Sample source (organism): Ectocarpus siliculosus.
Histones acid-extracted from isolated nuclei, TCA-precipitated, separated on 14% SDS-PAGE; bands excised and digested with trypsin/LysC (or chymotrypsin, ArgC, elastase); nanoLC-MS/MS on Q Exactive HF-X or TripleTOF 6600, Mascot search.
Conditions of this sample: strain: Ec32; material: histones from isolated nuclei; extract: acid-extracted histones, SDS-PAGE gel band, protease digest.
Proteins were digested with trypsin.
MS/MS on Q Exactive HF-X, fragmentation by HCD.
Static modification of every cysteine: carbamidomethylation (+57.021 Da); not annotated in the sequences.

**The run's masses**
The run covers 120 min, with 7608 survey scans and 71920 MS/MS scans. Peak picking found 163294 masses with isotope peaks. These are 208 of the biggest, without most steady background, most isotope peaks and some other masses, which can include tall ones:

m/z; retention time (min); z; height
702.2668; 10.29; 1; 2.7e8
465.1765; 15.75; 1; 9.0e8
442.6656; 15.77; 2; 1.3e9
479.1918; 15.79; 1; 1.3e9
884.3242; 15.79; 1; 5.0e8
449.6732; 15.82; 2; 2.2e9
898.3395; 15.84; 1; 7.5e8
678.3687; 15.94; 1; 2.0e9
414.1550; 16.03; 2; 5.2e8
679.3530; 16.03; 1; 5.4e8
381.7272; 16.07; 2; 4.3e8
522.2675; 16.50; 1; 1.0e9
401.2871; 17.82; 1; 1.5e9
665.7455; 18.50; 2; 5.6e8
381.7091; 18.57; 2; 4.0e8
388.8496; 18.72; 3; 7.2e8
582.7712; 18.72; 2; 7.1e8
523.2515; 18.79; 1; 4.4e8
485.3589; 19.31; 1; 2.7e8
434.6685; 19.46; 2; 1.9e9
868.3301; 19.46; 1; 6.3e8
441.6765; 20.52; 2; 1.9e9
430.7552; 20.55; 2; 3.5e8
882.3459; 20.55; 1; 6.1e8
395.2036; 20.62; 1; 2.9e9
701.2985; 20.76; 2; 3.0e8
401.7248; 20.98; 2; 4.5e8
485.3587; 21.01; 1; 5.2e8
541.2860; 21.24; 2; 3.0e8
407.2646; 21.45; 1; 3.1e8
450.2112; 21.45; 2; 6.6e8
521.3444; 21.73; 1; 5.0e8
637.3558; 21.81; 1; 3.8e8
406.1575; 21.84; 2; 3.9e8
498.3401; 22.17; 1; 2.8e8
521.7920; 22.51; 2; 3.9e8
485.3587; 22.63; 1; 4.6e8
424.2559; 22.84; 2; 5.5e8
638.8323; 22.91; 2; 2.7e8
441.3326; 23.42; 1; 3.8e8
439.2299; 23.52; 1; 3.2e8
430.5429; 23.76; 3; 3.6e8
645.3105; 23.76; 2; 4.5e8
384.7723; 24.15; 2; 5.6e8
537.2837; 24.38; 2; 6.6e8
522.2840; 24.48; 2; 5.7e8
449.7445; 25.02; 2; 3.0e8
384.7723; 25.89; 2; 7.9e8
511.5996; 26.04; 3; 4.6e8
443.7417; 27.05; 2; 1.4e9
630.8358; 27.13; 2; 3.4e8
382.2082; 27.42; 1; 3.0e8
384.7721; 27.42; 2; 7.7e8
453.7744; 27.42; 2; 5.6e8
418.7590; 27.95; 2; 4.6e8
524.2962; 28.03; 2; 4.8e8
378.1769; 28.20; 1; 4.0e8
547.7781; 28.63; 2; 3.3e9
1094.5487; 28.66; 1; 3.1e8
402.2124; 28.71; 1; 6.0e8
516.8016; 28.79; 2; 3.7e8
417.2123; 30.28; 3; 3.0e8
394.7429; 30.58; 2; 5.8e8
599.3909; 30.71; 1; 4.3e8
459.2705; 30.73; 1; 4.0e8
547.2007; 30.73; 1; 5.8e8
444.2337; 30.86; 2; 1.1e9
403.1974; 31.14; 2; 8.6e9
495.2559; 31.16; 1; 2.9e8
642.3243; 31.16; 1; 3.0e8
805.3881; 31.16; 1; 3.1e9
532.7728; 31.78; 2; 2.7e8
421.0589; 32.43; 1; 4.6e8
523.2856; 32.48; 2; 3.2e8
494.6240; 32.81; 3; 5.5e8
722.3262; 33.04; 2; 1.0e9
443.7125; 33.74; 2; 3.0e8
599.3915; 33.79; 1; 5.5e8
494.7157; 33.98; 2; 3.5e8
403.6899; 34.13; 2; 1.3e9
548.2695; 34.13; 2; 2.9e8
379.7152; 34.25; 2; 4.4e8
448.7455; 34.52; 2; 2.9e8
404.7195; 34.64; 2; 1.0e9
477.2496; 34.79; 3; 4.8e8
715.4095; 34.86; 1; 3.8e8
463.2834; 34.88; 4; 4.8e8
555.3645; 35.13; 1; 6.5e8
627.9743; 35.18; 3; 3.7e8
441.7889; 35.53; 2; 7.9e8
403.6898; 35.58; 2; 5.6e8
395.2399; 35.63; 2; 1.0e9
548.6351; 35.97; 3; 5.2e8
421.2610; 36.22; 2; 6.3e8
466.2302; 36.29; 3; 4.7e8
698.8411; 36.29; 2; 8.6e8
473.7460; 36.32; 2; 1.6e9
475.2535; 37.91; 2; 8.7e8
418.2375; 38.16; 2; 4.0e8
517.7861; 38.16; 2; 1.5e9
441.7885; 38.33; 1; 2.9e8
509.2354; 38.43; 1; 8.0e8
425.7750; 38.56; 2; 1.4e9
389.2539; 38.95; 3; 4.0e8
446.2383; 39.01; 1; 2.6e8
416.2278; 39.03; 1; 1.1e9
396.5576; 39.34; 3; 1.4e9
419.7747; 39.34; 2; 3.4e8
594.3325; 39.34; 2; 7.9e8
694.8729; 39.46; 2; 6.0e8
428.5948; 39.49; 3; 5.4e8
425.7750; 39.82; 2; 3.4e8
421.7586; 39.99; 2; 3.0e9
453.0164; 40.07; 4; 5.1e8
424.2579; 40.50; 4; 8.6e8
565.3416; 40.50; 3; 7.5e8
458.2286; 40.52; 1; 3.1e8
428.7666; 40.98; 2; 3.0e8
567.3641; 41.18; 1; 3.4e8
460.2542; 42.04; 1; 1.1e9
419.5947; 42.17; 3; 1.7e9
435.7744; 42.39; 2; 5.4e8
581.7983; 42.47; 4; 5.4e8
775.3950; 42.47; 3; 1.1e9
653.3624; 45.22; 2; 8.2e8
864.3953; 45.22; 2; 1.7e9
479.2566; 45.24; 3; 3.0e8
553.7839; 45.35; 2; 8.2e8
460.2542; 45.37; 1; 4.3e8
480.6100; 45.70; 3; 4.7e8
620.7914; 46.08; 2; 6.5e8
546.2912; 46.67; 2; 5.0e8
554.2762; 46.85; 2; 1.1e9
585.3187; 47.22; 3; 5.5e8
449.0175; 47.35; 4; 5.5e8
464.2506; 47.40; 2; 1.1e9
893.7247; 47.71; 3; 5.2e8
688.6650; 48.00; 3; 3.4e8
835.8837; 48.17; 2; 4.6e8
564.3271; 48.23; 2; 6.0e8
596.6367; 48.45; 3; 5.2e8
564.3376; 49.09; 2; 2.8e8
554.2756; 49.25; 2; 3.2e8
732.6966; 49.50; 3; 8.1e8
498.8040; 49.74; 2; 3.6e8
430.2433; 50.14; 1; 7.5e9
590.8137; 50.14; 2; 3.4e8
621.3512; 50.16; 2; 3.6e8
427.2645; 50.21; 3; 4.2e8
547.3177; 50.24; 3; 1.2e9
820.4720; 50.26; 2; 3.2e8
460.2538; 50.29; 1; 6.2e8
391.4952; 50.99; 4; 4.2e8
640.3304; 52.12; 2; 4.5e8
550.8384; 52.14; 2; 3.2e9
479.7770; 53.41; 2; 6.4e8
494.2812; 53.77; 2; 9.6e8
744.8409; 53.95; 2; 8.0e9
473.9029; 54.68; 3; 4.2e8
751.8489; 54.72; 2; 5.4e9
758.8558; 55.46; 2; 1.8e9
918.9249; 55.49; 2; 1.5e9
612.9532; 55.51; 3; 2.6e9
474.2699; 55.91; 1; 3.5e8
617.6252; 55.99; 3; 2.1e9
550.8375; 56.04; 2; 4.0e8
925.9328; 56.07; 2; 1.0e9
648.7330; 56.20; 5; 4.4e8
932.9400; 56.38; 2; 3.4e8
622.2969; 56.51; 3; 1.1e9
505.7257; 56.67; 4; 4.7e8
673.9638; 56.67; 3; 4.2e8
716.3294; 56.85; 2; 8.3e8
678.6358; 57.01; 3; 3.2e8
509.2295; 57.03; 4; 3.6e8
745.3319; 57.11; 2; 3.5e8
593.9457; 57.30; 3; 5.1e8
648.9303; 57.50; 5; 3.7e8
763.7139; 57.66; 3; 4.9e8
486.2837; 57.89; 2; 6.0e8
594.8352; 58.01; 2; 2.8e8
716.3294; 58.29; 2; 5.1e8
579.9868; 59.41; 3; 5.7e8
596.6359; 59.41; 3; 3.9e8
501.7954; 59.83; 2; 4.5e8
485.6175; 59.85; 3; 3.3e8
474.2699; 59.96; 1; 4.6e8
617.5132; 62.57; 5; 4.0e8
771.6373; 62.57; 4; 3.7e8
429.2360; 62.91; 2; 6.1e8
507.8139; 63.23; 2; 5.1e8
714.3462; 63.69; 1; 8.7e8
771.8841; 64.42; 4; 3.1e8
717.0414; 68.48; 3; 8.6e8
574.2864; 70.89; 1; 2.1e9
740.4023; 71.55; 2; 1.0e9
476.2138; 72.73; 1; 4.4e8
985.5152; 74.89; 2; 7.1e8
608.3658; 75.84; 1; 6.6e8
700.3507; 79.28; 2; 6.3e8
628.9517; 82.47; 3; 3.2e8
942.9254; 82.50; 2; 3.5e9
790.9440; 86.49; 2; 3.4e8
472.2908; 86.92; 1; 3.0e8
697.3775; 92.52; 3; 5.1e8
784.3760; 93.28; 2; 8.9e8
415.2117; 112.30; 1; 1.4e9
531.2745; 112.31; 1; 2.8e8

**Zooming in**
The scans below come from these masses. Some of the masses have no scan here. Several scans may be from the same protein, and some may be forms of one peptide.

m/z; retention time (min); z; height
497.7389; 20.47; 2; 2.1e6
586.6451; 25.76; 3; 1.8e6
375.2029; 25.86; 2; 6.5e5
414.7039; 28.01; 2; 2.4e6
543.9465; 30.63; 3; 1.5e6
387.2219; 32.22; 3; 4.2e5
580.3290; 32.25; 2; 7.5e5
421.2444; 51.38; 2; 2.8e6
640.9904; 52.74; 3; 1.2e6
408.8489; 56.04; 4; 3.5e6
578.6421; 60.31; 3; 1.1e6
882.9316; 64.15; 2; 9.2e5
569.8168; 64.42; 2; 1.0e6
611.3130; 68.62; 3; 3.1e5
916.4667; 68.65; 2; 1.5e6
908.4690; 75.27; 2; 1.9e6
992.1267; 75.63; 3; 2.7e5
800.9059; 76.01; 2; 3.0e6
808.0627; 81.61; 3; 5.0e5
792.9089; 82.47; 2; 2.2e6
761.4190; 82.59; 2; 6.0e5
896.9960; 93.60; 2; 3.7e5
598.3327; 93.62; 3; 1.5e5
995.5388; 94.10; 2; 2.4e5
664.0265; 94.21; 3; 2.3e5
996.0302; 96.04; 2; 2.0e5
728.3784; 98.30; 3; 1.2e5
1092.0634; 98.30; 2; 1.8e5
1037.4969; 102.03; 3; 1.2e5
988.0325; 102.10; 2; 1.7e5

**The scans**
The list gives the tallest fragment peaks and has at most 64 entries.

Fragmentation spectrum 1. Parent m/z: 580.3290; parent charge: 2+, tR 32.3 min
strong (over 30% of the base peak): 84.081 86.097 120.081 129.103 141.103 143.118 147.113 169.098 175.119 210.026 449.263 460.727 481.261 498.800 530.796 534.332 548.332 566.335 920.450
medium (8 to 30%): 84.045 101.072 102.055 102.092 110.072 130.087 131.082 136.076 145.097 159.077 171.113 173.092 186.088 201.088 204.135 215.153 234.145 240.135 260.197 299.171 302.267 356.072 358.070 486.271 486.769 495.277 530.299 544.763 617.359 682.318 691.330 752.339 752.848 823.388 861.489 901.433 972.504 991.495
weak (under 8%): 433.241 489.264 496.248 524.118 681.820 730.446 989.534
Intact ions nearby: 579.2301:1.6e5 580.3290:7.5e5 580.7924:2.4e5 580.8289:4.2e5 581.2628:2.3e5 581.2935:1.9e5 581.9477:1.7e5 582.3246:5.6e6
Leading candidate: AVQMIKDNLK
Estimated confidence: 98%
Peak labels:
m/z 84.045: imm Q-17
m/z 84.081: imm K-17
m/z 86.097: imm L/I
m/z 101.072: imm Q
m/z 129.103: y1-18
m/z 130.087: y1-17
m/z 143.118: a2
m/z 147.113: y1
m/z 171.113: b2
m/z 260.197: y2
m/z 299.171: b3
m/z 486.271: y8-18^2
m/z 489.264: y4
m/z 495.277: y8^2
m/z 617.359: y5
m/z 730.446: y6
m/z 861.489: y7

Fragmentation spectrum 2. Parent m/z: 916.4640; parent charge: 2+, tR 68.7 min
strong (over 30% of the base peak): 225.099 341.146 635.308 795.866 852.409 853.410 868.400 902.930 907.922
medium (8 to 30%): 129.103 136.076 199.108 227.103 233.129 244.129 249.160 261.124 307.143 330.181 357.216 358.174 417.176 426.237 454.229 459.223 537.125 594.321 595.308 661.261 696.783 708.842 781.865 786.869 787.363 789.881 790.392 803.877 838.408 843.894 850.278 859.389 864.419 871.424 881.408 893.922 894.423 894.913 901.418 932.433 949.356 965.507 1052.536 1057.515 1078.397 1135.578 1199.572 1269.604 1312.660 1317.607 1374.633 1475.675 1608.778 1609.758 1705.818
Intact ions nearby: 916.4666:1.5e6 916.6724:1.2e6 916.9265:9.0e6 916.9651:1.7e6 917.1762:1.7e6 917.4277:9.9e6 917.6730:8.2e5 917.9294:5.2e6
Leading candidate: IYSGVLM(+15.99)SGTNVFNSVK
Estimated confidence: 90%
Peak labels:
m/z 129.103: y1-18
m/z 136.076: imm Y
m/z 249.160: a2
m/z 594.321: y5
m/z 965.507: y9
m/z 1052.536: y10
m/z 1135.578: y11-64
m/z 1199.572: y11
m/z 1312.660: y12

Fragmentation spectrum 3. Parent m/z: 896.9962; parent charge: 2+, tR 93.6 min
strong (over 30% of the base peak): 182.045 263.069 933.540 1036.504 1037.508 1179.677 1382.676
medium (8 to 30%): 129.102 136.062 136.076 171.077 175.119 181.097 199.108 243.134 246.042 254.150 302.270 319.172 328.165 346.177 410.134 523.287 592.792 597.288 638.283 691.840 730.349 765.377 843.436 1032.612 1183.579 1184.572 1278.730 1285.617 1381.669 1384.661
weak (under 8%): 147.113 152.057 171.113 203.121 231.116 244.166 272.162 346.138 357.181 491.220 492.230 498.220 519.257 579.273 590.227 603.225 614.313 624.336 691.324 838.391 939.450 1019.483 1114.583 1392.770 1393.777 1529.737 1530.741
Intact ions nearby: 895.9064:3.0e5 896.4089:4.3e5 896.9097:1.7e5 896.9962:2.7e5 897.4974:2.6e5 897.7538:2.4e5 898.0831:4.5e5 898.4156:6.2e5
Leading candidate: GTLENVFVPVLTGTAFK
Estimated confidence: 99%
Peak labels:
m/z 129.102: y1-18
m/z 147.113: y1
m/z 244.166: a3
m/z 254.150: b3-18
m/z 272.162: b3
m/z 498.220: b5-17
m/z 523.287: y5
m/z 597.288: b6-17
m/z 614.313: b6
m/z 624.336: y6
m/z 933.540: y9
m/z 1032.612: y10
m/z 1179.677: y11
m/z 1278.730: y12
Probably mixed in: DM(+15.99)FPTFPTSLFGDGSR (2+), giving y1 175.119, b2 263.069, y3 319.172, b3 410.134, y5 491.220, y9 939.450, y10 1036.504, y11 1183.579, y13 1381.669

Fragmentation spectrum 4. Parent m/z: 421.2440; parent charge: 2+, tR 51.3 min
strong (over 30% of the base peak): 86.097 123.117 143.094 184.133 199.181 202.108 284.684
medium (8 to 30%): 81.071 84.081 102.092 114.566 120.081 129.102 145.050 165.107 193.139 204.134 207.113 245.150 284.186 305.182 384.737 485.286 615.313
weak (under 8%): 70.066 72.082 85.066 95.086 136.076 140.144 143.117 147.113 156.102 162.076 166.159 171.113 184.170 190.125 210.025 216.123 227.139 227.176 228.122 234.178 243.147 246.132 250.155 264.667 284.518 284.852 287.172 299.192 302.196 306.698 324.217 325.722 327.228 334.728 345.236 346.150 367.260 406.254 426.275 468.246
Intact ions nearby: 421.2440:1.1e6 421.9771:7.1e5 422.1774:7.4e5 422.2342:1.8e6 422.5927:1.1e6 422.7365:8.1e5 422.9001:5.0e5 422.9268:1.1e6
Leading candidate: ILFYTGK
Estimated confidence: 99%
Peak labels:
m/z 84.081: imm K-17
m/z 86.097: imm L/I
m/z 120.081: imm F
m/z 129.102: y1-18
m/z 136.076: imm Y
m/z 147.113: y1
m/z 199.181: a2
m/z 204.134: y2
m/z 227.176: b2
m/z 287.172: y3-18
m/z 305.182: y3
m/z 468.246: y4
m/z 615.313: y5

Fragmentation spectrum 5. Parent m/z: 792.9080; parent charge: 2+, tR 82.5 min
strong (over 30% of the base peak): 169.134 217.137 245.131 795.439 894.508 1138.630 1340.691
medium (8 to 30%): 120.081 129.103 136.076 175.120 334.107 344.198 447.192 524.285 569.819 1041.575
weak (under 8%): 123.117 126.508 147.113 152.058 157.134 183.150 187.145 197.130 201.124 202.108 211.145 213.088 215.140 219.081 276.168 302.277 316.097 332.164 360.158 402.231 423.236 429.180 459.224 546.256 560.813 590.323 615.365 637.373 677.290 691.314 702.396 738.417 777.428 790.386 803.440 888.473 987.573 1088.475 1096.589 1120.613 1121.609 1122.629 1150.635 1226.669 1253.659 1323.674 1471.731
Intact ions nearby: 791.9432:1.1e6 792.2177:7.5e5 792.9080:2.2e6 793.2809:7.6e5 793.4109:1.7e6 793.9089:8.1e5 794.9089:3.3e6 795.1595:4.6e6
Leading candidate: IMSDPFVGTLTFTR
Estimated confidence: 99%
Peak labels:
m/z 120.081: imm F
m/z 175.120: y1
m/z 187.145: internal-TL-28
m/z 197.130: internal-TL-18
m/z 213.088: internal-DP
m/z 215.140: internal-TL
m/z 217.137: a2
m/z 219.081: internal-MS
m/z 245.131: b2
m/z 276.168: y2
m/z 316.097: internal-MSD-18
m/z 332.164: b3
m/z 334.107: internal-MSD
m/z 344.198: internal-PFV
m/z 360.158: internal-DPF
m/z 423.236: y3
m/z 429.180: b4-18
m/z 447.192: b4
m/z 459.224: internal-DPFV
m/z 524.285: y4
m/z 560.813: y10-18^2
m/z 569.819: y10^2
m/z 637.373: y5
m/z 691.314: b6
m/z 738.417: y6
m/z 777.428: y7-18
m/z 790.386: b7
m/z 795.439: y7
m/z 894.508: y8
m/z 1041.575: y9
m/z 1120.613: y10-18
m/z 1121.609: y10-17
m/z 1138.630: y10
m/z 1253.659: y11
m/z 1323.674: y12-17
m/z 1340.691: y12
m/z 1471.731: y13

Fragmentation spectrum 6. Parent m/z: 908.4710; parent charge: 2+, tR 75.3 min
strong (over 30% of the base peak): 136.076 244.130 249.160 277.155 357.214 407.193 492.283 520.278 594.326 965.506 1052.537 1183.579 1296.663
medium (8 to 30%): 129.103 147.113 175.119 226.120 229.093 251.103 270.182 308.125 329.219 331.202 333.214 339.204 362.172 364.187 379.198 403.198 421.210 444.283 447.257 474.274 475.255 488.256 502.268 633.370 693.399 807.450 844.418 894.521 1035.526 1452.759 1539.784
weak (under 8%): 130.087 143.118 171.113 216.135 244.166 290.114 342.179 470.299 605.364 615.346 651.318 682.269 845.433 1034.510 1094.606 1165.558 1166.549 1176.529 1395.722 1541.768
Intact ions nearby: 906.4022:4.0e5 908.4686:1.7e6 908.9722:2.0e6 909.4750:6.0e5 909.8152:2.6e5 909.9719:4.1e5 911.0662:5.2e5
Relative to scan 2, the neutral mass is about 15.99 Da lighter. The peaks in common include that scan's y5, y9 and y10. Shifted by that mass: scan 2's y11 to 1183.579, y12 to 1296.663.
Leading candidate: IYSGVLMSGTNVFNSVK
Estimated confidence: 99%
Peak labels:
m/z 129.103: y1-18
m/z 130.087: y1-17
m/z 136.076: imm Y
m/z 147.113: y1
m/z 226.120: internal-SGV-18
m/z 244.130: internal-SGV
m/z 249.160: a2
m/z 251.103: internal-YS
m/z 270.182: internal-GVL
m/z 277.155: b2
m/z 290.114: internal-YSG-18
m/z 308.125: internal-YSG
m/z 333.214: y3
m/z 357.214: internal-SGVL
m/z 364.187: b3
m/z 403.198: b4-18
m/z 407.193: internal-YSGV
m/z 421.210: b4
m/z 447.257: y4
m/z 492.283: a5
m/z 502.268: b5-18
m/z 520.278: b5
m/z 594.326: y5
m/z 615.346: b6-18
m/z 693.399: y6
m/z 965.506: y9
m/z 1052.537: y10
m/z 1166.549: y11-17
m/z 1183.579: y11
m/z 1296.663: y12
m/z 1395.722: y13
m/z 1452.759: y14
m/z 1539.784: y15

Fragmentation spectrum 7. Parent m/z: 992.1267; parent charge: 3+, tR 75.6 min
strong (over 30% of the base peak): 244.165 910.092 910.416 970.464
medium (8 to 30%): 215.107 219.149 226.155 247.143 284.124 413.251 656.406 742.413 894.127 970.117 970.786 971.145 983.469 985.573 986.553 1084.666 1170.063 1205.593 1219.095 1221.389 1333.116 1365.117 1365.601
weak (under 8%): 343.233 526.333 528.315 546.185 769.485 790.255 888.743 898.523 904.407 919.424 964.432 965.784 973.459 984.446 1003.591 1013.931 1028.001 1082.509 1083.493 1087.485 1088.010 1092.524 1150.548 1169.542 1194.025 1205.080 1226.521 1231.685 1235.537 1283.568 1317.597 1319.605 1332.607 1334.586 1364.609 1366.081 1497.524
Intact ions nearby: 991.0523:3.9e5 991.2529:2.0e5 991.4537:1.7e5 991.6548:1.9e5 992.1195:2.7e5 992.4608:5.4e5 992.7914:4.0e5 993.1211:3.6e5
Leading candidate: FVPADM(+15.99)DEDGATSDFEFVSEIKGGAVPK
Estimated confidence: 90%
Peak labels:
m/z 219.149: a2
m/z 226.155: y2-18
m/z 244.165: y2
m/z 247.143: b2
m/z 284.124: internal-PAD
m/z 343.233: y3
m/z 528.315: y6
m/z 546.185: internal-PADM(+15.99)D
m/z 656.406: y7
m/z 769.485: y8
m/z 898.523: y9
m/z 970.786: parent-64^3
m/z 985.573: y10
m/z 1083.493: y21-17^2
m/z 1231.685: y12
m/z 1332.607: y26-64^2
m/z 1333.116: y26-64^2 13C
m/z 1364.609: y26^2
m/z 1365.117: y26^2 13C
m/z 1366.081: b26^2

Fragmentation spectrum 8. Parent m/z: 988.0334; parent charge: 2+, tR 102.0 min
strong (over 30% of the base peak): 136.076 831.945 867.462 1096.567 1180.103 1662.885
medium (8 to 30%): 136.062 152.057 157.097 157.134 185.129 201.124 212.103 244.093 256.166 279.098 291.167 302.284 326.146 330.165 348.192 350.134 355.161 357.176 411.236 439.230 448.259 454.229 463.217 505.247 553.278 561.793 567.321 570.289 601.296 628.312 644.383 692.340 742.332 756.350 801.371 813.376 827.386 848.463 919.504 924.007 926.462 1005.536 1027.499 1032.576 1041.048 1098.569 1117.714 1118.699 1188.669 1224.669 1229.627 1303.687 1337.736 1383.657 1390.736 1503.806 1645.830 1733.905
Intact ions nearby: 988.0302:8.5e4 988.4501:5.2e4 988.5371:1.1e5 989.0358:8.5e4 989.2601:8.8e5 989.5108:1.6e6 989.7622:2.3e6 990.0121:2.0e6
Leading candidate: GVESVLSN(+0.98)GVLAGFPVLGMK
Estimated confidence: 98%
Peak labels:
m/z 157.097: b2
m/z 355.161: b4-18
m/z 448.259: y4
m/z 454.229: b5-18
m/z 567.321: b6-18
m/z 644.383: y6
m/z 827.386: b9-17
m/z 848.463: y8
m/z 919.504: y9
m/z 926.462: b10-17
m/z 1032.576: y10
m/z 1188.669: y12
m/z 1303.687: y13
m/z 1390.736: y14
m/z 1503.806: y15

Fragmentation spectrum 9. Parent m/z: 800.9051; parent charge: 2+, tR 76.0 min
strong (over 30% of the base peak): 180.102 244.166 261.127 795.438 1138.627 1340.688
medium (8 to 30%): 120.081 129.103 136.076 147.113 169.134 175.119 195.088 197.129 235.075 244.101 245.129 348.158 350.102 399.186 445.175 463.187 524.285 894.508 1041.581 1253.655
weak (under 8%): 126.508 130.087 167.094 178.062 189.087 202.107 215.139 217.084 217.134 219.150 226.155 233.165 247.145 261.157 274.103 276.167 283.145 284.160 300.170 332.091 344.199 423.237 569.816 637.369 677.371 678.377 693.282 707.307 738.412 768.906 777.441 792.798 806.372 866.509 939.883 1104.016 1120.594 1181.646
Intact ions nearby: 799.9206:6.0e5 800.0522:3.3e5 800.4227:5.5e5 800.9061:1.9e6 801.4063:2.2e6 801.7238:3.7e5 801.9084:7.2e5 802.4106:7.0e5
Relative to scan 5, the neutral mass is about 15.99 Da heavier. The peaks in common include scan 5's y6, y7, y8, y9, y10, y10^2, y11 and y12. Moved by the same mass: that scan's b2 to 261.127, b3 to 348.158, b4 to 463.187, b6 to 707.307, b7 to 806.372.
Leading candidate: IM(+15.99)SDPFVGTLTFTR
Estimated confidence: 99%
Peak labels:
m/z 120.081: imm F
m/z 175.119: y1
m/z 197.129: b2-64
m/z 215.139: internal-TL
m/z 217.134: internal-PF-28
m/z 219.150: internal-FV-28
m/z 235.075: internal-M(+15.99)S
m/z 245.129: internal-PF
m/z 247.145: internal-FV
m/z 261.127: b2
m/z 276.167: y2
m/z 284.160: b3-64
m/z 332.091: internal-M(+15.99)SD-18
m/z 344.199: internal-PFV
m/z 348.158: b3
m/z 350.102: internal-M(+15.99)SD
m/z 399.186: b4-64
m/z 423.237: y3
m/z 445.175: b4-18
m/z 463.187: b4
m/z 524.285: y4
m/z 569.816: y10^2
m/z 637.369: y5
m/z 707.307: b6
m/z 738.412: y6
m/z 768.906: parent-64^2
m/z 795.438: y7
m/z 806.372: b7
m/z 894.508: y8
m/z 1041.581: y9
m/z 1138.627: y10
m/z 1253.655: y11
m/z 1340.688: y12

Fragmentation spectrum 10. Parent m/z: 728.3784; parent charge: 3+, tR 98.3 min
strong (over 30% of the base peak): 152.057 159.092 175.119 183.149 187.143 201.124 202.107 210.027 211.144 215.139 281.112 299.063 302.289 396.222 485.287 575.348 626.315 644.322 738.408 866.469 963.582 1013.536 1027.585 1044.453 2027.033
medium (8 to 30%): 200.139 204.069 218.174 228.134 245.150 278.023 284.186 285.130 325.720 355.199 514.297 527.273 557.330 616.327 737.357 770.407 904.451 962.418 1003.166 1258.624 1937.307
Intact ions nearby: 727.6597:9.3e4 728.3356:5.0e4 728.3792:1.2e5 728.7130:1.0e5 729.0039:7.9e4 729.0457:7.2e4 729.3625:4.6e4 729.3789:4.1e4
Leading candidate: QVESTVPLANMFQYVSTLR
Estimated confidence: 90%
Peak labels:
m/z 175.119: y1
m/z 200.139: a2
m/z 228.134: b2
m/z 396.222: internal-PLAN
m/z 557.330: y5-18
m/z 575.348: y5
m/z 616.327: a6
m/z 626.315: b6-18
m/z 644.322: b6
m/z 738.408: y6
m/z 770.407: y13^2
m/z 866.469: y7
m/z 1013.536: y8
m/z 1258.624: y10

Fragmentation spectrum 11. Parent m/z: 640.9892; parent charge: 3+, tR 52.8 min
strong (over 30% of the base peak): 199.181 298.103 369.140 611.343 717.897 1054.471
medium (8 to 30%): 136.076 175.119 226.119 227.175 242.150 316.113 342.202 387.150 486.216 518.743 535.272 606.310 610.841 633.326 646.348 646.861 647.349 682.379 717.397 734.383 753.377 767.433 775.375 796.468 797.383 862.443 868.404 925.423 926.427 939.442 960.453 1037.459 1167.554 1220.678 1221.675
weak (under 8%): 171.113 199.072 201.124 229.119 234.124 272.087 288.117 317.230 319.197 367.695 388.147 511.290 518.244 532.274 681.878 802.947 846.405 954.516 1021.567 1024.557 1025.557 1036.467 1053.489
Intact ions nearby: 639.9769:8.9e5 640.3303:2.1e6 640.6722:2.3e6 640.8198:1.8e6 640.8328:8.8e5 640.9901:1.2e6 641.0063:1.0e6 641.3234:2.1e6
Leading candidate: REFNVEANVGAPEVAYR
Estimated confidence: 90%
Peak labels:
m/z 136.076: imm Y
m/z 175.119: y1
m/z 367.695: y6^2
m/z 734.383: y6
m/z 775.375: b6
m/z 846.405: b7
m/z 862.443: y8
m/z 960.453: b8

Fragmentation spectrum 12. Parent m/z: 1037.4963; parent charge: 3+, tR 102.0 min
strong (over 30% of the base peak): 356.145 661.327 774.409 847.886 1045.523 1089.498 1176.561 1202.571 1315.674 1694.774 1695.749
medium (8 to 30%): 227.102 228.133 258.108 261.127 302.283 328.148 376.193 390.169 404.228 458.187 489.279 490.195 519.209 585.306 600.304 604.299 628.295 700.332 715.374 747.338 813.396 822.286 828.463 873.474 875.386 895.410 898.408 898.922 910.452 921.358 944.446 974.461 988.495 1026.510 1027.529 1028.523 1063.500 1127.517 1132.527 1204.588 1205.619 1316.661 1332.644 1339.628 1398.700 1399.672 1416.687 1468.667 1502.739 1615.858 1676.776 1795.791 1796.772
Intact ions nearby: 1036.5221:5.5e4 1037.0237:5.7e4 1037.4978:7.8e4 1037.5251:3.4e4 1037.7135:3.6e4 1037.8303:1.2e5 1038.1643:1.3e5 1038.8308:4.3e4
Leading candidate: LM(+15.99)EPIM(+15.99)QVDIITPEEYMGDVIGDINSR
Estimated confidence: 99%
Peak labels:
m/z 227.102: internal-EP
m/z 228.133: internal-QV
m/z 261.127: b2
m/z 328.148: internal-TPE
m/z 356.145: internal-PEE
m/z 376.193: y3
m/z 390.169: b3
m/z 489.279: y4
m/z 490.195: internal-M(+15.99)QVD
m/z 519.209: internal-PEEY
m/z 585.306: internal-PIM(+15.99)QV
m/z 600.304: b5
m/z 604.299: y5
m/z 661.327: y6
m/z 700.332: internal-PIM(+15.99)QVD
m/z 747.338: b6
m/z 774.409: y7
m/z 847.886: y15^2
m/z 873.474: y8
m/z 875.386: b7
m/z 898.408: y16^2
m/z 974.461: b8
m/z 988.495: y9
m/z 1027.529: y10-18
m/z 1045.523: y10
m/z 1089.498: b9
m/z 1176.561: y11
m/z 1202.571: b10
m/z 1315.674: b11
m/z 1339.628: y12
m/z 1398.700: b12-18
m/z 1399.672: b12-17
m/z 1416.687: b12
m/z 1468.667: y13
m/z 1676.776: y15-18
m/z 1694.774: y15
m/z 1795.791: y16

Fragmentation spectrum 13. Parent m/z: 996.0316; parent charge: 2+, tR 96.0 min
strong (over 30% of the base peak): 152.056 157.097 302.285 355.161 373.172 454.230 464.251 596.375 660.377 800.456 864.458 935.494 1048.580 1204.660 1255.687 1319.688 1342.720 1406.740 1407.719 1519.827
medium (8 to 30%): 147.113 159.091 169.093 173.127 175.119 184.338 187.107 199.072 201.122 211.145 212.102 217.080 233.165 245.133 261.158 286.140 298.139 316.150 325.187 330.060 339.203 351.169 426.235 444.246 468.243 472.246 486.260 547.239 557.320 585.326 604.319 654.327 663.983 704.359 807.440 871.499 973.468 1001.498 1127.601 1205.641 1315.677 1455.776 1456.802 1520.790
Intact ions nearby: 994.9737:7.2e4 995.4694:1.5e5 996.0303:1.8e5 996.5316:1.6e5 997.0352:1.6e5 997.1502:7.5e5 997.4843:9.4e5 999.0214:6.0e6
Relative to scan 8, the neutral mass is about 16.00 Da heavier. Recurring here: scan 8's b2. Shifted by that mass: scan 8's y4 to 464.251, y6 to 660.377, y8 to 864.458, y9 to 935.494, y10 to 1048.580.
Leading candidate: GVESVLSN(+0.98)GVLAGFPVLGM(+15.99)K
Estimated confidence: 95%
Peak labels:
m/z 147.113: y1
m/z 157.097: b2
m/z 173.127: internal-LS-28
m/z 187.107: internal-SV
m/z 199.072: internal-ES-18
m/z 201.122: internal-LS
m/z 217.080: internal-ES
m/z 286.140: b3
m/z 298.139: internal-VES-18
m/z 316.150: internal-VES
m/z 351.169: y3
m/z 355.161: b4-18
m/z 373.172: b4
m/z 444.246: a5
m/z 454.230: b5-18
m/z 464.251: y4
m/z 472.246: b5
m/z 585.326: b6
m/z 596.375: y6-64
m/z 660.377: y6
m/z 807.440: y7
m/z 864.458: y8
m/z 871.499: y9-64
m/z 935.494: y9
m/z 1048.580: y10
m/z 1127.601: b12
m/z 1204.660: y12
m/z 1319.688: y13
m/z 1406.740: y14
m/z 1519.827: y15

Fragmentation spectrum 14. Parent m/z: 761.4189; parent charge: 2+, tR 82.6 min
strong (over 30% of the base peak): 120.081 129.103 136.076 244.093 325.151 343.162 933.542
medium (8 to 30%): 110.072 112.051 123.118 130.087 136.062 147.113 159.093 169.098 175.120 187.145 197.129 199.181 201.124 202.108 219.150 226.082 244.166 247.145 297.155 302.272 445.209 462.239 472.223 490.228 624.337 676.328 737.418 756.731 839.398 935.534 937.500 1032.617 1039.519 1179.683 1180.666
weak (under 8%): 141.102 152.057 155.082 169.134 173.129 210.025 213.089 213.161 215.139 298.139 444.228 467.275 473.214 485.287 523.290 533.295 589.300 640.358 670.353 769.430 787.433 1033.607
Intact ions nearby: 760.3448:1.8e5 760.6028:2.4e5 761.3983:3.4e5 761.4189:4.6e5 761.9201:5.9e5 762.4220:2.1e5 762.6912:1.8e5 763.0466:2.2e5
Against scan 3, this peptide measures about 271.15 Da lighter. Recurring here: scan 3's y1, y5, y6, y9, y10 and y11. Moved by the same mass: scan 3's b6 to 343.162 (b3 here).
Leading candidate: ENVFVPVLTGTAFK
Estimated confidence: 99%
Peak labels:
m/z 120.081: imm F
m/z 129.103: y1-18
m/z 130.087: y1-17
m/z 147.113: y1
m/z 169.134: internal-VP-28
m/z 187.145: internal-LT-28
m/z 197.129: internal-VP
m/z 213.161: internal-VL
m/z 215.139: internal-LT
m/z 219.150: internal-VF-28
m/z 226.082: b2-18
m/z 244.093: b2
m/z 247.145: internal-VF
m/z 325.151: b3-18
m/z 343.162: b3
m/z 462.239: a4
m/z 467.275: y9^2
m/z 472.223: b4-18
m/z 490.228: b4
m/z 523.290: y5
m/z 589.300: b5
m/z 624.337: y6
m/z 737.418: y7
m/z 933.542: y9
m/z 1032.617: y10
m/z 1179.683: y11

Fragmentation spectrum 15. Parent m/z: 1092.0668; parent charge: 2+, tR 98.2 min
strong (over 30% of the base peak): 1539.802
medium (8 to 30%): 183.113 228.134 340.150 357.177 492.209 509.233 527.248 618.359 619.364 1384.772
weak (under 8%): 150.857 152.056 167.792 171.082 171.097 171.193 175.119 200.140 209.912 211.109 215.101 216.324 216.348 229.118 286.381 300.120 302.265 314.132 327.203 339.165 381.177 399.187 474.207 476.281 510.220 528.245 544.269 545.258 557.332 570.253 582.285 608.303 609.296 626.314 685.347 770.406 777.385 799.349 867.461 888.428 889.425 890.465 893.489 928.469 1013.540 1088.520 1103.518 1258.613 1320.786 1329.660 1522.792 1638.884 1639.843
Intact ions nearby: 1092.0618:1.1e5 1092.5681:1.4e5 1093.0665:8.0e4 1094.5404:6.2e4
The same neutral mass as scan 10, in a different charge state and at about the same time. The peaks in common include scan 10's b2, y1, y8, y10 and y13^2.
Leading candidate: QVESTVPLANMFQYVSTLR
Estimated confidence: 99%
Peak labels:
m/z 175.119: y1
m/z 200.140: a2
m/z 211.109: b2-17
m/z 228.134: b2
m/z 229.118: internal-VE
m/z 339.165: b3-18
m/z 340.150: b3-17
m/z 357.177: b3
m/z 476.281: y4
m/z 527.248: b5-18
m/z 545.258: b5
m/z 626.314: b6-18
m/z 770.406: y13^2
m/z 1013.540: y8
m/z 1258.613: y10
m/z 1329.660: y11
m/z 1539.802: y13
m/z 1638.884: y14

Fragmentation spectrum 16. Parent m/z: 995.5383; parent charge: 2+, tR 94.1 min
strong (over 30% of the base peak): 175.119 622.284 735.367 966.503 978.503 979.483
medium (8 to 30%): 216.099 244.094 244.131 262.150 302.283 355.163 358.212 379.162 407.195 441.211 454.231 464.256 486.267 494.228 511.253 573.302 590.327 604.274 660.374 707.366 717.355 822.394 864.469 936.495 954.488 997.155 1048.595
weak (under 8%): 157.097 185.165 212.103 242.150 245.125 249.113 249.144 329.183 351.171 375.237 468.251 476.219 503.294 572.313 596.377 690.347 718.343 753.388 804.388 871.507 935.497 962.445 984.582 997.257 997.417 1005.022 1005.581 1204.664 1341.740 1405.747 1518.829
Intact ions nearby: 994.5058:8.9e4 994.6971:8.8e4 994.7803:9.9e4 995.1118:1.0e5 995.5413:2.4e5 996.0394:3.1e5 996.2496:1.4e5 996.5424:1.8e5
Compared with scan 13, the neutral mass is about 0.99 Da lighter. Recurring here: that scan's b2, y3, y4, y6, y8, y9, y10 and y12. Moved by the same mass: that scan's y14 to 1405.747, y15 to 1518.829.
Leading candidate: GVESVLSNGVLAGFPVLGM(+15.99)K
Estimated confidence: 90%
Peak labels:
m/z 157.097: b2
m/z 351.171: y3
m/z 355.163: b4-18
m/z 454.231: b5-18
m/z 464.256: y4
m/z 596.377: y6-64
m/z 660.374: y6
m/z 864.469: y8
m/z 871.507: y9-64
m/z 935.497: y9
m/z 984.582: y10-64
m/z 1048.595: y10
m/z 1204.664: y12
m/z 1405.747: y14
m/z 1518.829: y15

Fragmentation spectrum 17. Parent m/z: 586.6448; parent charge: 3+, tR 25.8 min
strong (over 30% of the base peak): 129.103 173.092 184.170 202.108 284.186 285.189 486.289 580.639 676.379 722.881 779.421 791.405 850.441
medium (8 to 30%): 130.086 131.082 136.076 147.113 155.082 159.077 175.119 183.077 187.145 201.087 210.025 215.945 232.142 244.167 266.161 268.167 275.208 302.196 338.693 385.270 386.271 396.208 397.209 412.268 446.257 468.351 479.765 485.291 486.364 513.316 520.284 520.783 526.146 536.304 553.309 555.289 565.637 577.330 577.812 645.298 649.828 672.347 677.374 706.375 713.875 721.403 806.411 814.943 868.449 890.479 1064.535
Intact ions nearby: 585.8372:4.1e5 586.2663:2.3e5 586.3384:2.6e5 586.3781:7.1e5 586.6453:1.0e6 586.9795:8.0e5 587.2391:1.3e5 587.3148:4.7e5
Leading candidate: EAITRPAEVDYTHKK
Estimated confidence: 99%
Peak labels:
m/z 129.103: y1-18
m/z 130.086: y1-17
m/z 136.076: imm Y
m/z 147.113: y1
m/z 173.092: a2
m/z 183.077: b2-18
m/z 201.087: b2
m/z 266.161: internal-HK
m/z 275.208: y2
m/z 338.693: y5^2
m/z 396.208: y6^2
m/z 397.209: b4-18
m/z 412.268: y3
m/z 513.316: y4
m/z 553.309: b5-18
m/z 580.639: parent-18^3
m/z 676.379: y5
m/z 713.875: y12-18^2
m/z 721.403: b7-18
m/z 722.881: y12^2
m/z 779.421: y13^2
m/z 791.405: y6
m/z 806.411: b14^2
m/z 814.943: y14^2
m/z 850.441: b8-18
m/z 868.449: b8
m/z 890.479: y7
m/z 1064.535: b10-18

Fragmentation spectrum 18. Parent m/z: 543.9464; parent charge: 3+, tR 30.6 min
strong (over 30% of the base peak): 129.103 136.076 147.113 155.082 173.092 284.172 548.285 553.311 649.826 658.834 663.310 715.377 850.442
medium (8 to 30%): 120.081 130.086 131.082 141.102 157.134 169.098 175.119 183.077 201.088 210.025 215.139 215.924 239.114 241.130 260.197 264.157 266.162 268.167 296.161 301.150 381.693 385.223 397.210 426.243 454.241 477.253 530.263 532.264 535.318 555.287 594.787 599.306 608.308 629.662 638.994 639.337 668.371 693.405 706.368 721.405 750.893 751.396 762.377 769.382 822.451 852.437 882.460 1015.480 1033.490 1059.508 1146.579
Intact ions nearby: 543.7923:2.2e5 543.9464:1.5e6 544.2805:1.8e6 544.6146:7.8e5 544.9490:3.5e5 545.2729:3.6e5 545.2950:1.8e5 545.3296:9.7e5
Compared with scan 17, the neutral mass is about 128.10 Da lighter. Recurring here: scan 17's b2 and y1. Moved by the same mass: scan 17's y3 to 284.172 (y2 here), y4 to 385.223 (y3 here), y5 to 548.285 (y4 here), y6 to 663.310 (y5 here), y7 to 762.377 (y6 here).
Leading candidate: EAITRPAEVDYTHK
Estimated confidence: 99%
Peak labels:
m/z 129.103: y1-18
m/z 130.086: y1-17
m/z 136.076: imm Y
m/z 141.102: internal-PA-28
m/z 147.113: y1
m/z 169.098: internal-PA
m/z 173.092: a2
m/z 183.077: b2-18
m/z 201.088: b2
m/z 215.139: internal-IT
m/z 239.114: internal-TH
m/z 266.162: y2-18
m/z 284.172: y2
m/z 296.161: b3-18
m/z 381.693: y6^2
m/z 385.223: y3
m/z 397.210: b4-18
m/z 426.243: internal-TRPA
m/z 454.241: internal-RPAE
m/z 477.253: y12^3
m/z 530.263: y9^2
m/z 548.285: y4
m/z 553.311: b5-18
m/z 599.306: y10-18^2
m/z 608.308: y10^2
m/z 649.826: y11-18^2
m/z 658.834: y11^2
m/z 663.310: y5
m/z 668.371: b6
m/z 706.368: y12-18^2
m/z 715.377: y12^2
m/z 721.405: b7-18
m/z 750.893: y13^2
m/z 751.396: y13^2 13C
m/z 762.377: y6
m/z 850.442: b8-18
m/z 1059.508: y9

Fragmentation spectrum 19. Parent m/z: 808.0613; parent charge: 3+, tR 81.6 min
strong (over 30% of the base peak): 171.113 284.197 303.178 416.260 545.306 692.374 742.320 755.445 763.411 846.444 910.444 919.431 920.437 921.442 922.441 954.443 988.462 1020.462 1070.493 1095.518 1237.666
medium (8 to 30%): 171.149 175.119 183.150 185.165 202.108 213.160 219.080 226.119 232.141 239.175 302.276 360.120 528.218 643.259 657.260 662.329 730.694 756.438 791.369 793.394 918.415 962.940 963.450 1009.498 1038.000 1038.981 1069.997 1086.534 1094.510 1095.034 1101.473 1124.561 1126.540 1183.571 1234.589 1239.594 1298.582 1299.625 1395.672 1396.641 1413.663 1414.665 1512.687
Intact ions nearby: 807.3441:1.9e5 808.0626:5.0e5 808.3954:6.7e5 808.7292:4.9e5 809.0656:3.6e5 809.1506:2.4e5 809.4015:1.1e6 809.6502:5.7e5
Leading candidate: AVLVDGAFHDVDSSVM(+15.99)AFEIAGR
Estimated confidence: 99%
Peak labels:
m/z 171.113: b2
m/z 175.119: y1
m/z 185.165: internal-VL-28
m/z 213.160: internal-VL
m/z 219.080: internal-M(+15.99)A
m/z 232.141: y2
m/z 284.197: b3
m/z 303.178: y3
m/z 416.260: y4
m/z 545.306: y5
m/z 692.374: y6
m/z 763.411: y7
m/z 846.444: y8-64
m/z 910.444: y8
m/z 954.443: y18-17^2
m/z 962.940: y18^2
m/z 963.450: y18^2 13C
m/z 988.462: y19-64^2
m/z 1020.462: y19^2
m/z 1038.000: y20-64^2
m/z 1069.997: y20^2
m/z 1070.493: y20^2 13C
m/z 1124.561: b11
m/z 1126.540: y21^2
m/z 1183.571: y11
m/z 1239.594: b12
m/z 1395.672: b14-18
m/z 1413.663: b14
m/z 1414.665: b14 13C
m/z 1512.687: y14

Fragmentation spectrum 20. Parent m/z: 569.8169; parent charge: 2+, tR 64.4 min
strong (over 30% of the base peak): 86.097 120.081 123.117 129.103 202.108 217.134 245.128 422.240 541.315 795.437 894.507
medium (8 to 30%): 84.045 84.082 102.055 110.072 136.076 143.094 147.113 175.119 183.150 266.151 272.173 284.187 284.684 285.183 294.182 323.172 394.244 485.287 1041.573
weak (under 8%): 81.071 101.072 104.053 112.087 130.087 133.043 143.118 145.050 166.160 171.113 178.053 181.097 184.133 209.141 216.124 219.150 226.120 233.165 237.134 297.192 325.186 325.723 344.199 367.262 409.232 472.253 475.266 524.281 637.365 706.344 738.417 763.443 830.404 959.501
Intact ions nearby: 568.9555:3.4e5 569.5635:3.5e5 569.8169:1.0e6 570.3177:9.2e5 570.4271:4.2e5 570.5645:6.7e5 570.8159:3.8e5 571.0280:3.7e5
Relative to scan 5, the neutral mass is about 446.18 Da lighter. Shared peaks include that scan's y1, y4, y5, y6, y7, y8 and y9. Moved by the same mass: that scan's b6 to 245.128 (b2 here), b7 to 344.199 (b3 here).
Leading candidate: PFVGTLTFTR
Estimated confidence: 99%
Peak labels:
m/z 86.097: imm L/I
m/z 112.087: imm R-17
m/z 120.081: imm F
m/z 175.119: y1
m/z 217.134: a2
m/z 245.128: b2
m/z 344.199: b3
m/z 524.281: y4
m/z 637.365: y5
m/z 738.417: y6
m/z 795.437: y7
m/z 894.507: y8
m/z 1041.573: y9

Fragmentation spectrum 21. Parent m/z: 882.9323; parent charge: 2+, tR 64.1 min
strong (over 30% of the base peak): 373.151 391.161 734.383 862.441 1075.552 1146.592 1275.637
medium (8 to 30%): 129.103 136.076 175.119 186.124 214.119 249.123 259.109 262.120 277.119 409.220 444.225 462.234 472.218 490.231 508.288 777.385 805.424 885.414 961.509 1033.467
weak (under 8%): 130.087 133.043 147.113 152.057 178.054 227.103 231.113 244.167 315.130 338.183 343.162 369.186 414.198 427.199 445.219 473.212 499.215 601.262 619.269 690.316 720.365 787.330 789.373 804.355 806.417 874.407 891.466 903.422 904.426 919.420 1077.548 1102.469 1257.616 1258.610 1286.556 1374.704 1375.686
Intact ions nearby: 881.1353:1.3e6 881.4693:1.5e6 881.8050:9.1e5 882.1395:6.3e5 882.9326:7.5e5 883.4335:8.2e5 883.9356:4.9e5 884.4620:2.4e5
Compared with scan 11, the neutral mass is about 156.10 Da lighter. The peaks in common include scan 11's y1, y6 and y8. Shifted by that mass: that scan's b6 to 619.269 (b5 here), b7 to 690.316 (b6 here), b8 to 804.355 (b7 here).
Leading candidate: EFNVEANVGAPEVAYR
Estimated confidence: 99%
Peak labels:
m/z 136.076: imm Y
m/z 175.119: y1
m/z 186.124: internal-NV-28
m/z 214.119: internal-NV
m/z 227.103: internal-PE
m/z 249.123: a2
m/z 259.109: b2-18
m/z 262.120: internal-FN
m/z 277.119: b2
m/z 315.130: internal-EAN
m/z 338.183: y2
m/z 343.162: internal-NVE
m/z 373.151: b3-18
m/z 391.161: b3
m/z 409.220: y3
m/z 414.198: internal-NVEA
m/z 462.234: a4
m/z 472.218: b4-18
m/z 490.231: b4
m/z 508.288: y4
m/z 601.262: b5-18
m/z 619.269: b5
m/z 690.316: b6
m/z 734.383: y6
m/z 787.330: b7-17
m/z 804.355: b7
m/z 805.424: y7
m/z 862.441: y8
m/z 885.414: b8-18
m/z 903.422: b8
m/z 904.426: b8 13C
m/z 961.509: y9
m/z 1075.552: y10
m/z 1146.592: y11
m/z 1257.616: y12-18
m/z 1258.610: y12-17
m/z 1275.637: y12
m/z 1374.704: y13

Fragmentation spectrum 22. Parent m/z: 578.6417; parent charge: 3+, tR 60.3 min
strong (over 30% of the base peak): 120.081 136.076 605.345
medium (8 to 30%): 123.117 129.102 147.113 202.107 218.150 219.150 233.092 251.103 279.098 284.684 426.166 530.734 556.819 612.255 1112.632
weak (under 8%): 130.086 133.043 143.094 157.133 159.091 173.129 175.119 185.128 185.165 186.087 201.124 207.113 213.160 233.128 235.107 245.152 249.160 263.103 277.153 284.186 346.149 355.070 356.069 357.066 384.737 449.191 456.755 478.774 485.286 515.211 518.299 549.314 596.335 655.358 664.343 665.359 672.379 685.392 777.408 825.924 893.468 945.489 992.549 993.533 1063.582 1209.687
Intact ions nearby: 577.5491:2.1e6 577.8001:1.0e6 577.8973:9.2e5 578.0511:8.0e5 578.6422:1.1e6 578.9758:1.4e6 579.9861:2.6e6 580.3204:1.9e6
Leading candidate: YDFVPPNVEKEVVAK
Estimated confidence: 90%
Peak labels:
m/z 120.081: imm F
m/z 129.102: y1-18
m/z 130.086: y1-17
m/z 136.076: imm Y
m/z 147.113: y1
m/z 201.124: y2-17
m/z 218.150: y2
m/z 235.107: internal-DF-28
m/z 251.103: a2
m/z 263.103: internal-DF
m/z 279.098: b2
m/z 426.166: b3
m/z 556.819: y10^2
m/z 596.335: y11-18^2
m/z 605.345: y11^2
m/z 665.359: internal-PPNVEK
m/z 777.408: y14-17^2
m/z 1112.632: y10
m/z 1209.687: y11

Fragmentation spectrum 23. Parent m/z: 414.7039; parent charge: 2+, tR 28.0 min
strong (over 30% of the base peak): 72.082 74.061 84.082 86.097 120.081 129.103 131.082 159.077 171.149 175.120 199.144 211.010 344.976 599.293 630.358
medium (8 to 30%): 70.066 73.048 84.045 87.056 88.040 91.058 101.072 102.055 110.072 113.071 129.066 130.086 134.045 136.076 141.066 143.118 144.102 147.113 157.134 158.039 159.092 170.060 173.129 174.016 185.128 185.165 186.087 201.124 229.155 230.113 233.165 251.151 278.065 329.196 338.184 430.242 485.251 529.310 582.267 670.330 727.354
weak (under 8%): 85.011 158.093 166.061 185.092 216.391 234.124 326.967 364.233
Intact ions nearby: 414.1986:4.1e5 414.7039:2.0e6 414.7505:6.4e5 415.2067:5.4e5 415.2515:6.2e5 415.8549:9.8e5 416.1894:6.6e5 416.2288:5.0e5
Leading candidate: TGANFYR
Estimated confidence: 99%
Peak labels:
m/z 74.061: a1
m/z 87.056: imm N
m/z 120.081: imm F
m/z 131.082: a2
m/z 136.076: imm Y
m/z 141.066: b2-18
m/z 158.093: y1-17
m/z 159.077: b2
m/z 175.120: y1
m/z 230.113: b3
m/z 338.184: y2
m/z 485.251: y3
m/z 582.267: y4-17
m/z 599.293: y4
m/z 670.330: y5
m/z 727.354: y6
Probably mixed in: VVTVTGPR (2+), giving b2 199.144, y3 329.196, y4 430.242, y5 529.310, y6 630.358

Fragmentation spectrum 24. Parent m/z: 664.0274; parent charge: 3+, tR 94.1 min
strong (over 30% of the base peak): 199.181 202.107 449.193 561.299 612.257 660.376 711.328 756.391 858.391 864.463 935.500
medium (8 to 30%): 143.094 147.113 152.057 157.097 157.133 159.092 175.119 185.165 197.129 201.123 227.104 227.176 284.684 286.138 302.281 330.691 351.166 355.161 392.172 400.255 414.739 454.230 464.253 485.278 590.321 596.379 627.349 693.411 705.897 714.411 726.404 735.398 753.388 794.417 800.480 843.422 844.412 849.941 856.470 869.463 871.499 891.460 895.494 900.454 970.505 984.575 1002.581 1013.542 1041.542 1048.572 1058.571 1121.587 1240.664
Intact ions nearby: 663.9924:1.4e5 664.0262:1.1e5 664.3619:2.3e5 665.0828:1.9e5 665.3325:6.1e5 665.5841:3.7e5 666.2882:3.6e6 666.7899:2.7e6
Same neutral mass as scan 16, in a different charge state and at about the same time. Recurring here: that scan's b2, y3, y4, y6, y8, y9 and y10.
Leading candidate: GVESVLSNGVLAGFPVLGM(+15.99)K
Estimated confidence: 99%
Peak labels:
m/z 147.113: y1
m/z 157.097: b2
m/z 286.138: b3
m/z 330.691: y6^2
m/z 351.166: y3
m/z 355.161: b4-18
m/z 400.255: y4-64
m/z 454.230: b5-18
m/z 464.253: y4
m/z 596.379: y6-64
m/z 660.376: y6
m/z 843.422: b9
m/z 864.463: y8
m/z 871.499: y9-64
m/z 935.500: y9
m/z 1048.572: y10

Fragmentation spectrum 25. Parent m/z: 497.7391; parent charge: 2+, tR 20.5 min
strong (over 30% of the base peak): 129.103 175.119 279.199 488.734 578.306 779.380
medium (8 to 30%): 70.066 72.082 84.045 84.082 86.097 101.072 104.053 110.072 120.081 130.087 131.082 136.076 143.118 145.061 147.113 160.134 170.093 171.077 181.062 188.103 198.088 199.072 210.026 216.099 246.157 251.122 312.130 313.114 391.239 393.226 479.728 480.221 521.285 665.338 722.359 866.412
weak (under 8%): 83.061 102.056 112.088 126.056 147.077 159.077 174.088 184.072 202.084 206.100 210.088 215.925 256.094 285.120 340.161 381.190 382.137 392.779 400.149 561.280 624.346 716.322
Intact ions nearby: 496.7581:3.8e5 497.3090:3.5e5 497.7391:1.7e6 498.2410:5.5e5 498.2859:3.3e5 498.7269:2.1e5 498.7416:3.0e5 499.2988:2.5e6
Leading candidate: QSGGSGQFAR
Estimated confidence: 99%
Peak labels:
m/z 84.045: imm Q-17
m/z 101.072: a1
m/z 112.088: imm R-17
m/z 120.081: imm F
m/z 145.061: internal-SG
m/z 175.119: y1
m/z 184.072: internal-SGG-18
m/z 188.103: a2
m/z 198.088: b2-18
m/z 199.072: b2-17
m/z 202.084: internal-SGG
m/z 216.099: b2
m/z 246.157: y2
m/z 256.094: b3-17
m/z 312.130: b4-18
m/z 313.114: b4-17
m/z 381.190: y8-18^2
m/z 393.226: y3
m/z 400.149: b5-17
m/z 488.734: parent-18^2
m/z 521.285: y4
m/z 561.280: y5-17
m/z 578.306: y5
m/z 665.338: y6
m/z 722.359: y7
m/z 779.380: y8
m/z 866.412: y9

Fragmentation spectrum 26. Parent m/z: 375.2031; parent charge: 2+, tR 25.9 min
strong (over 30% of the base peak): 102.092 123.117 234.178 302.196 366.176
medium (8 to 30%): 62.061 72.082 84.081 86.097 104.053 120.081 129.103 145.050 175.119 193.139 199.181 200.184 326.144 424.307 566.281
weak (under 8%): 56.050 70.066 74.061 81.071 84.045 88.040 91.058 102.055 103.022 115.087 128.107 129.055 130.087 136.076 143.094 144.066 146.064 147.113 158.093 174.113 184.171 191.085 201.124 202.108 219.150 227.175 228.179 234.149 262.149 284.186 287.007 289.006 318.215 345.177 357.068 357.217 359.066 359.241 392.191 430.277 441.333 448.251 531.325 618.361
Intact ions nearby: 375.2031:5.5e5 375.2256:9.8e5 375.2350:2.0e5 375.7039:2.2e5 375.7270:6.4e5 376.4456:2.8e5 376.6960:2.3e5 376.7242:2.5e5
Leading candidate: MSTALAR
Estimated confidence: 90%
Peak labels:
m/z 74.061: imm T
m/z 86.097: imm L/I
m/z 104.053: imm M
m/z 158.093: y1-17
m/z 175.119: y1
m/z 191.085: a2
m/z 359.241: y3
m/z 430.277: y4
m/z 531.325: y5
m/z 618.361: y6

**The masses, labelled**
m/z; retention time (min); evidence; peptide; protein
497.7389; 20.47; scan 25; QSGGSGQFAR; PEFG
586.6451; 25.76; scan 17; EAITRPAEVDYTHKK; PEFG
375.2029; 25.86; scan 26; MSTALAR; PEFG
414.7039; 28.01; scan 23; TGANFYR; PEFG
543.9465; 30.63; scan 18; EAITRPAEVDYTHK; PEFG
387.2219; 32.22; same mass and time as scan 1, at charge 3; AVQMIKDNLK; PEFG
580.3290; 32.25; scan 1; AVQMIKDNLK; PEFG
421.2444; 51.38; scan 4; ILFYTGK; PEFG
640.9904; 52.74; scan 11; REFNVEANVGAPEVAYR; PEFG
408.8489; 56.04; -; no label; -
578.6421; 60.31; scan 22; YDFVPPNVEKEVVAK; PEFG
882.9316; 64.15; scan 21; EFNVEANVGAPEVAYR; PEFG
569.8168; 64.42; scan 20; PFVGTLTFTR; PEFG
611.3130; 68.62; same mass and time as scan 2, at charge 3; IYSGVLM(+15.99)SGTNVFNSVK; PEFG
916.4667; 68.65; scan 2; IYSGVLM(+15.99)SGTNVFNSVK; PEFG
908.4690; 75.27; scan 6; IYSGVLMSGTNVFNSVK; PEFG
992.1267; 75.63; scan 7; FVPADM(+15.99)DEDGATSDFEFVSEIKGGAVPK; PEFG
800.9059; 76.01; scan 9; IM(+15.99)SDPFVGTLTFTR; PEFG
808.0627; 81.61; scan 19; AVLVDGAFHDVDSSVM(+15.99)AFEIAGR; PEFG
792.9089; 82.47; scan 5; IMSDPFVGTLTFTR; PEFG
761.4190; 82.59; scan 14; ENVFVPVLTGTAFK; PEFG
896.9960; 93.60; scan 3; GTLENVFVPVLTGTAFK; PEFG
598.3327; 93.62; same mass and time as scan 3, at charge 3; GTLENVFVPVLTGTAFK; PEFG
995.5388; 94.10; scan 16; GVESVLSNGVLAGFPVLGM(+15.99)K; PEFG
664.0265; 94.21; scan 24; GVESVLSNGVLAGFPVLGM(+15.99)K; PEFG
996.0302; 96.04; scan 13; GVESVLSN(+0.98)GVLAGFPVLGM(+15.99)K; PEFG
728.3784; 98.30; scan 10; QVESTVPLANMFQYVSTLR; PEFG
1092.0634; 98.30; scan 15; QVESTVPLANMFQYVSTLR; PEFG
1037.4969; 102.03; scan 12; LM(+15.99)EPIM(+15.99)QVDIITPEEYMGDVIGDINSR; PEFG
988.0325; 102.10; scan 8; GVESVLSN(+0.98)GVLAGFPVLGMK; PEFG

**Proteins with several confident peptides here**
- Scans 1, 2, 3, 4, 5, 6, 7, 8, 9, 10, 11, 12, 13, 14, 15, 16, 17, 18, 19, 20, 21, 22, 23, 24, 25 and 26: 20 peptides of Elongation factor G, mitochondrial (PEFG, D8LFY4). These scans cover residues 97-103, 207-223, 321-337, 389-419, 496-502, 540-581, 586-613, 622-664, 678-704, 719-737 and 753-767 of its 778 residues.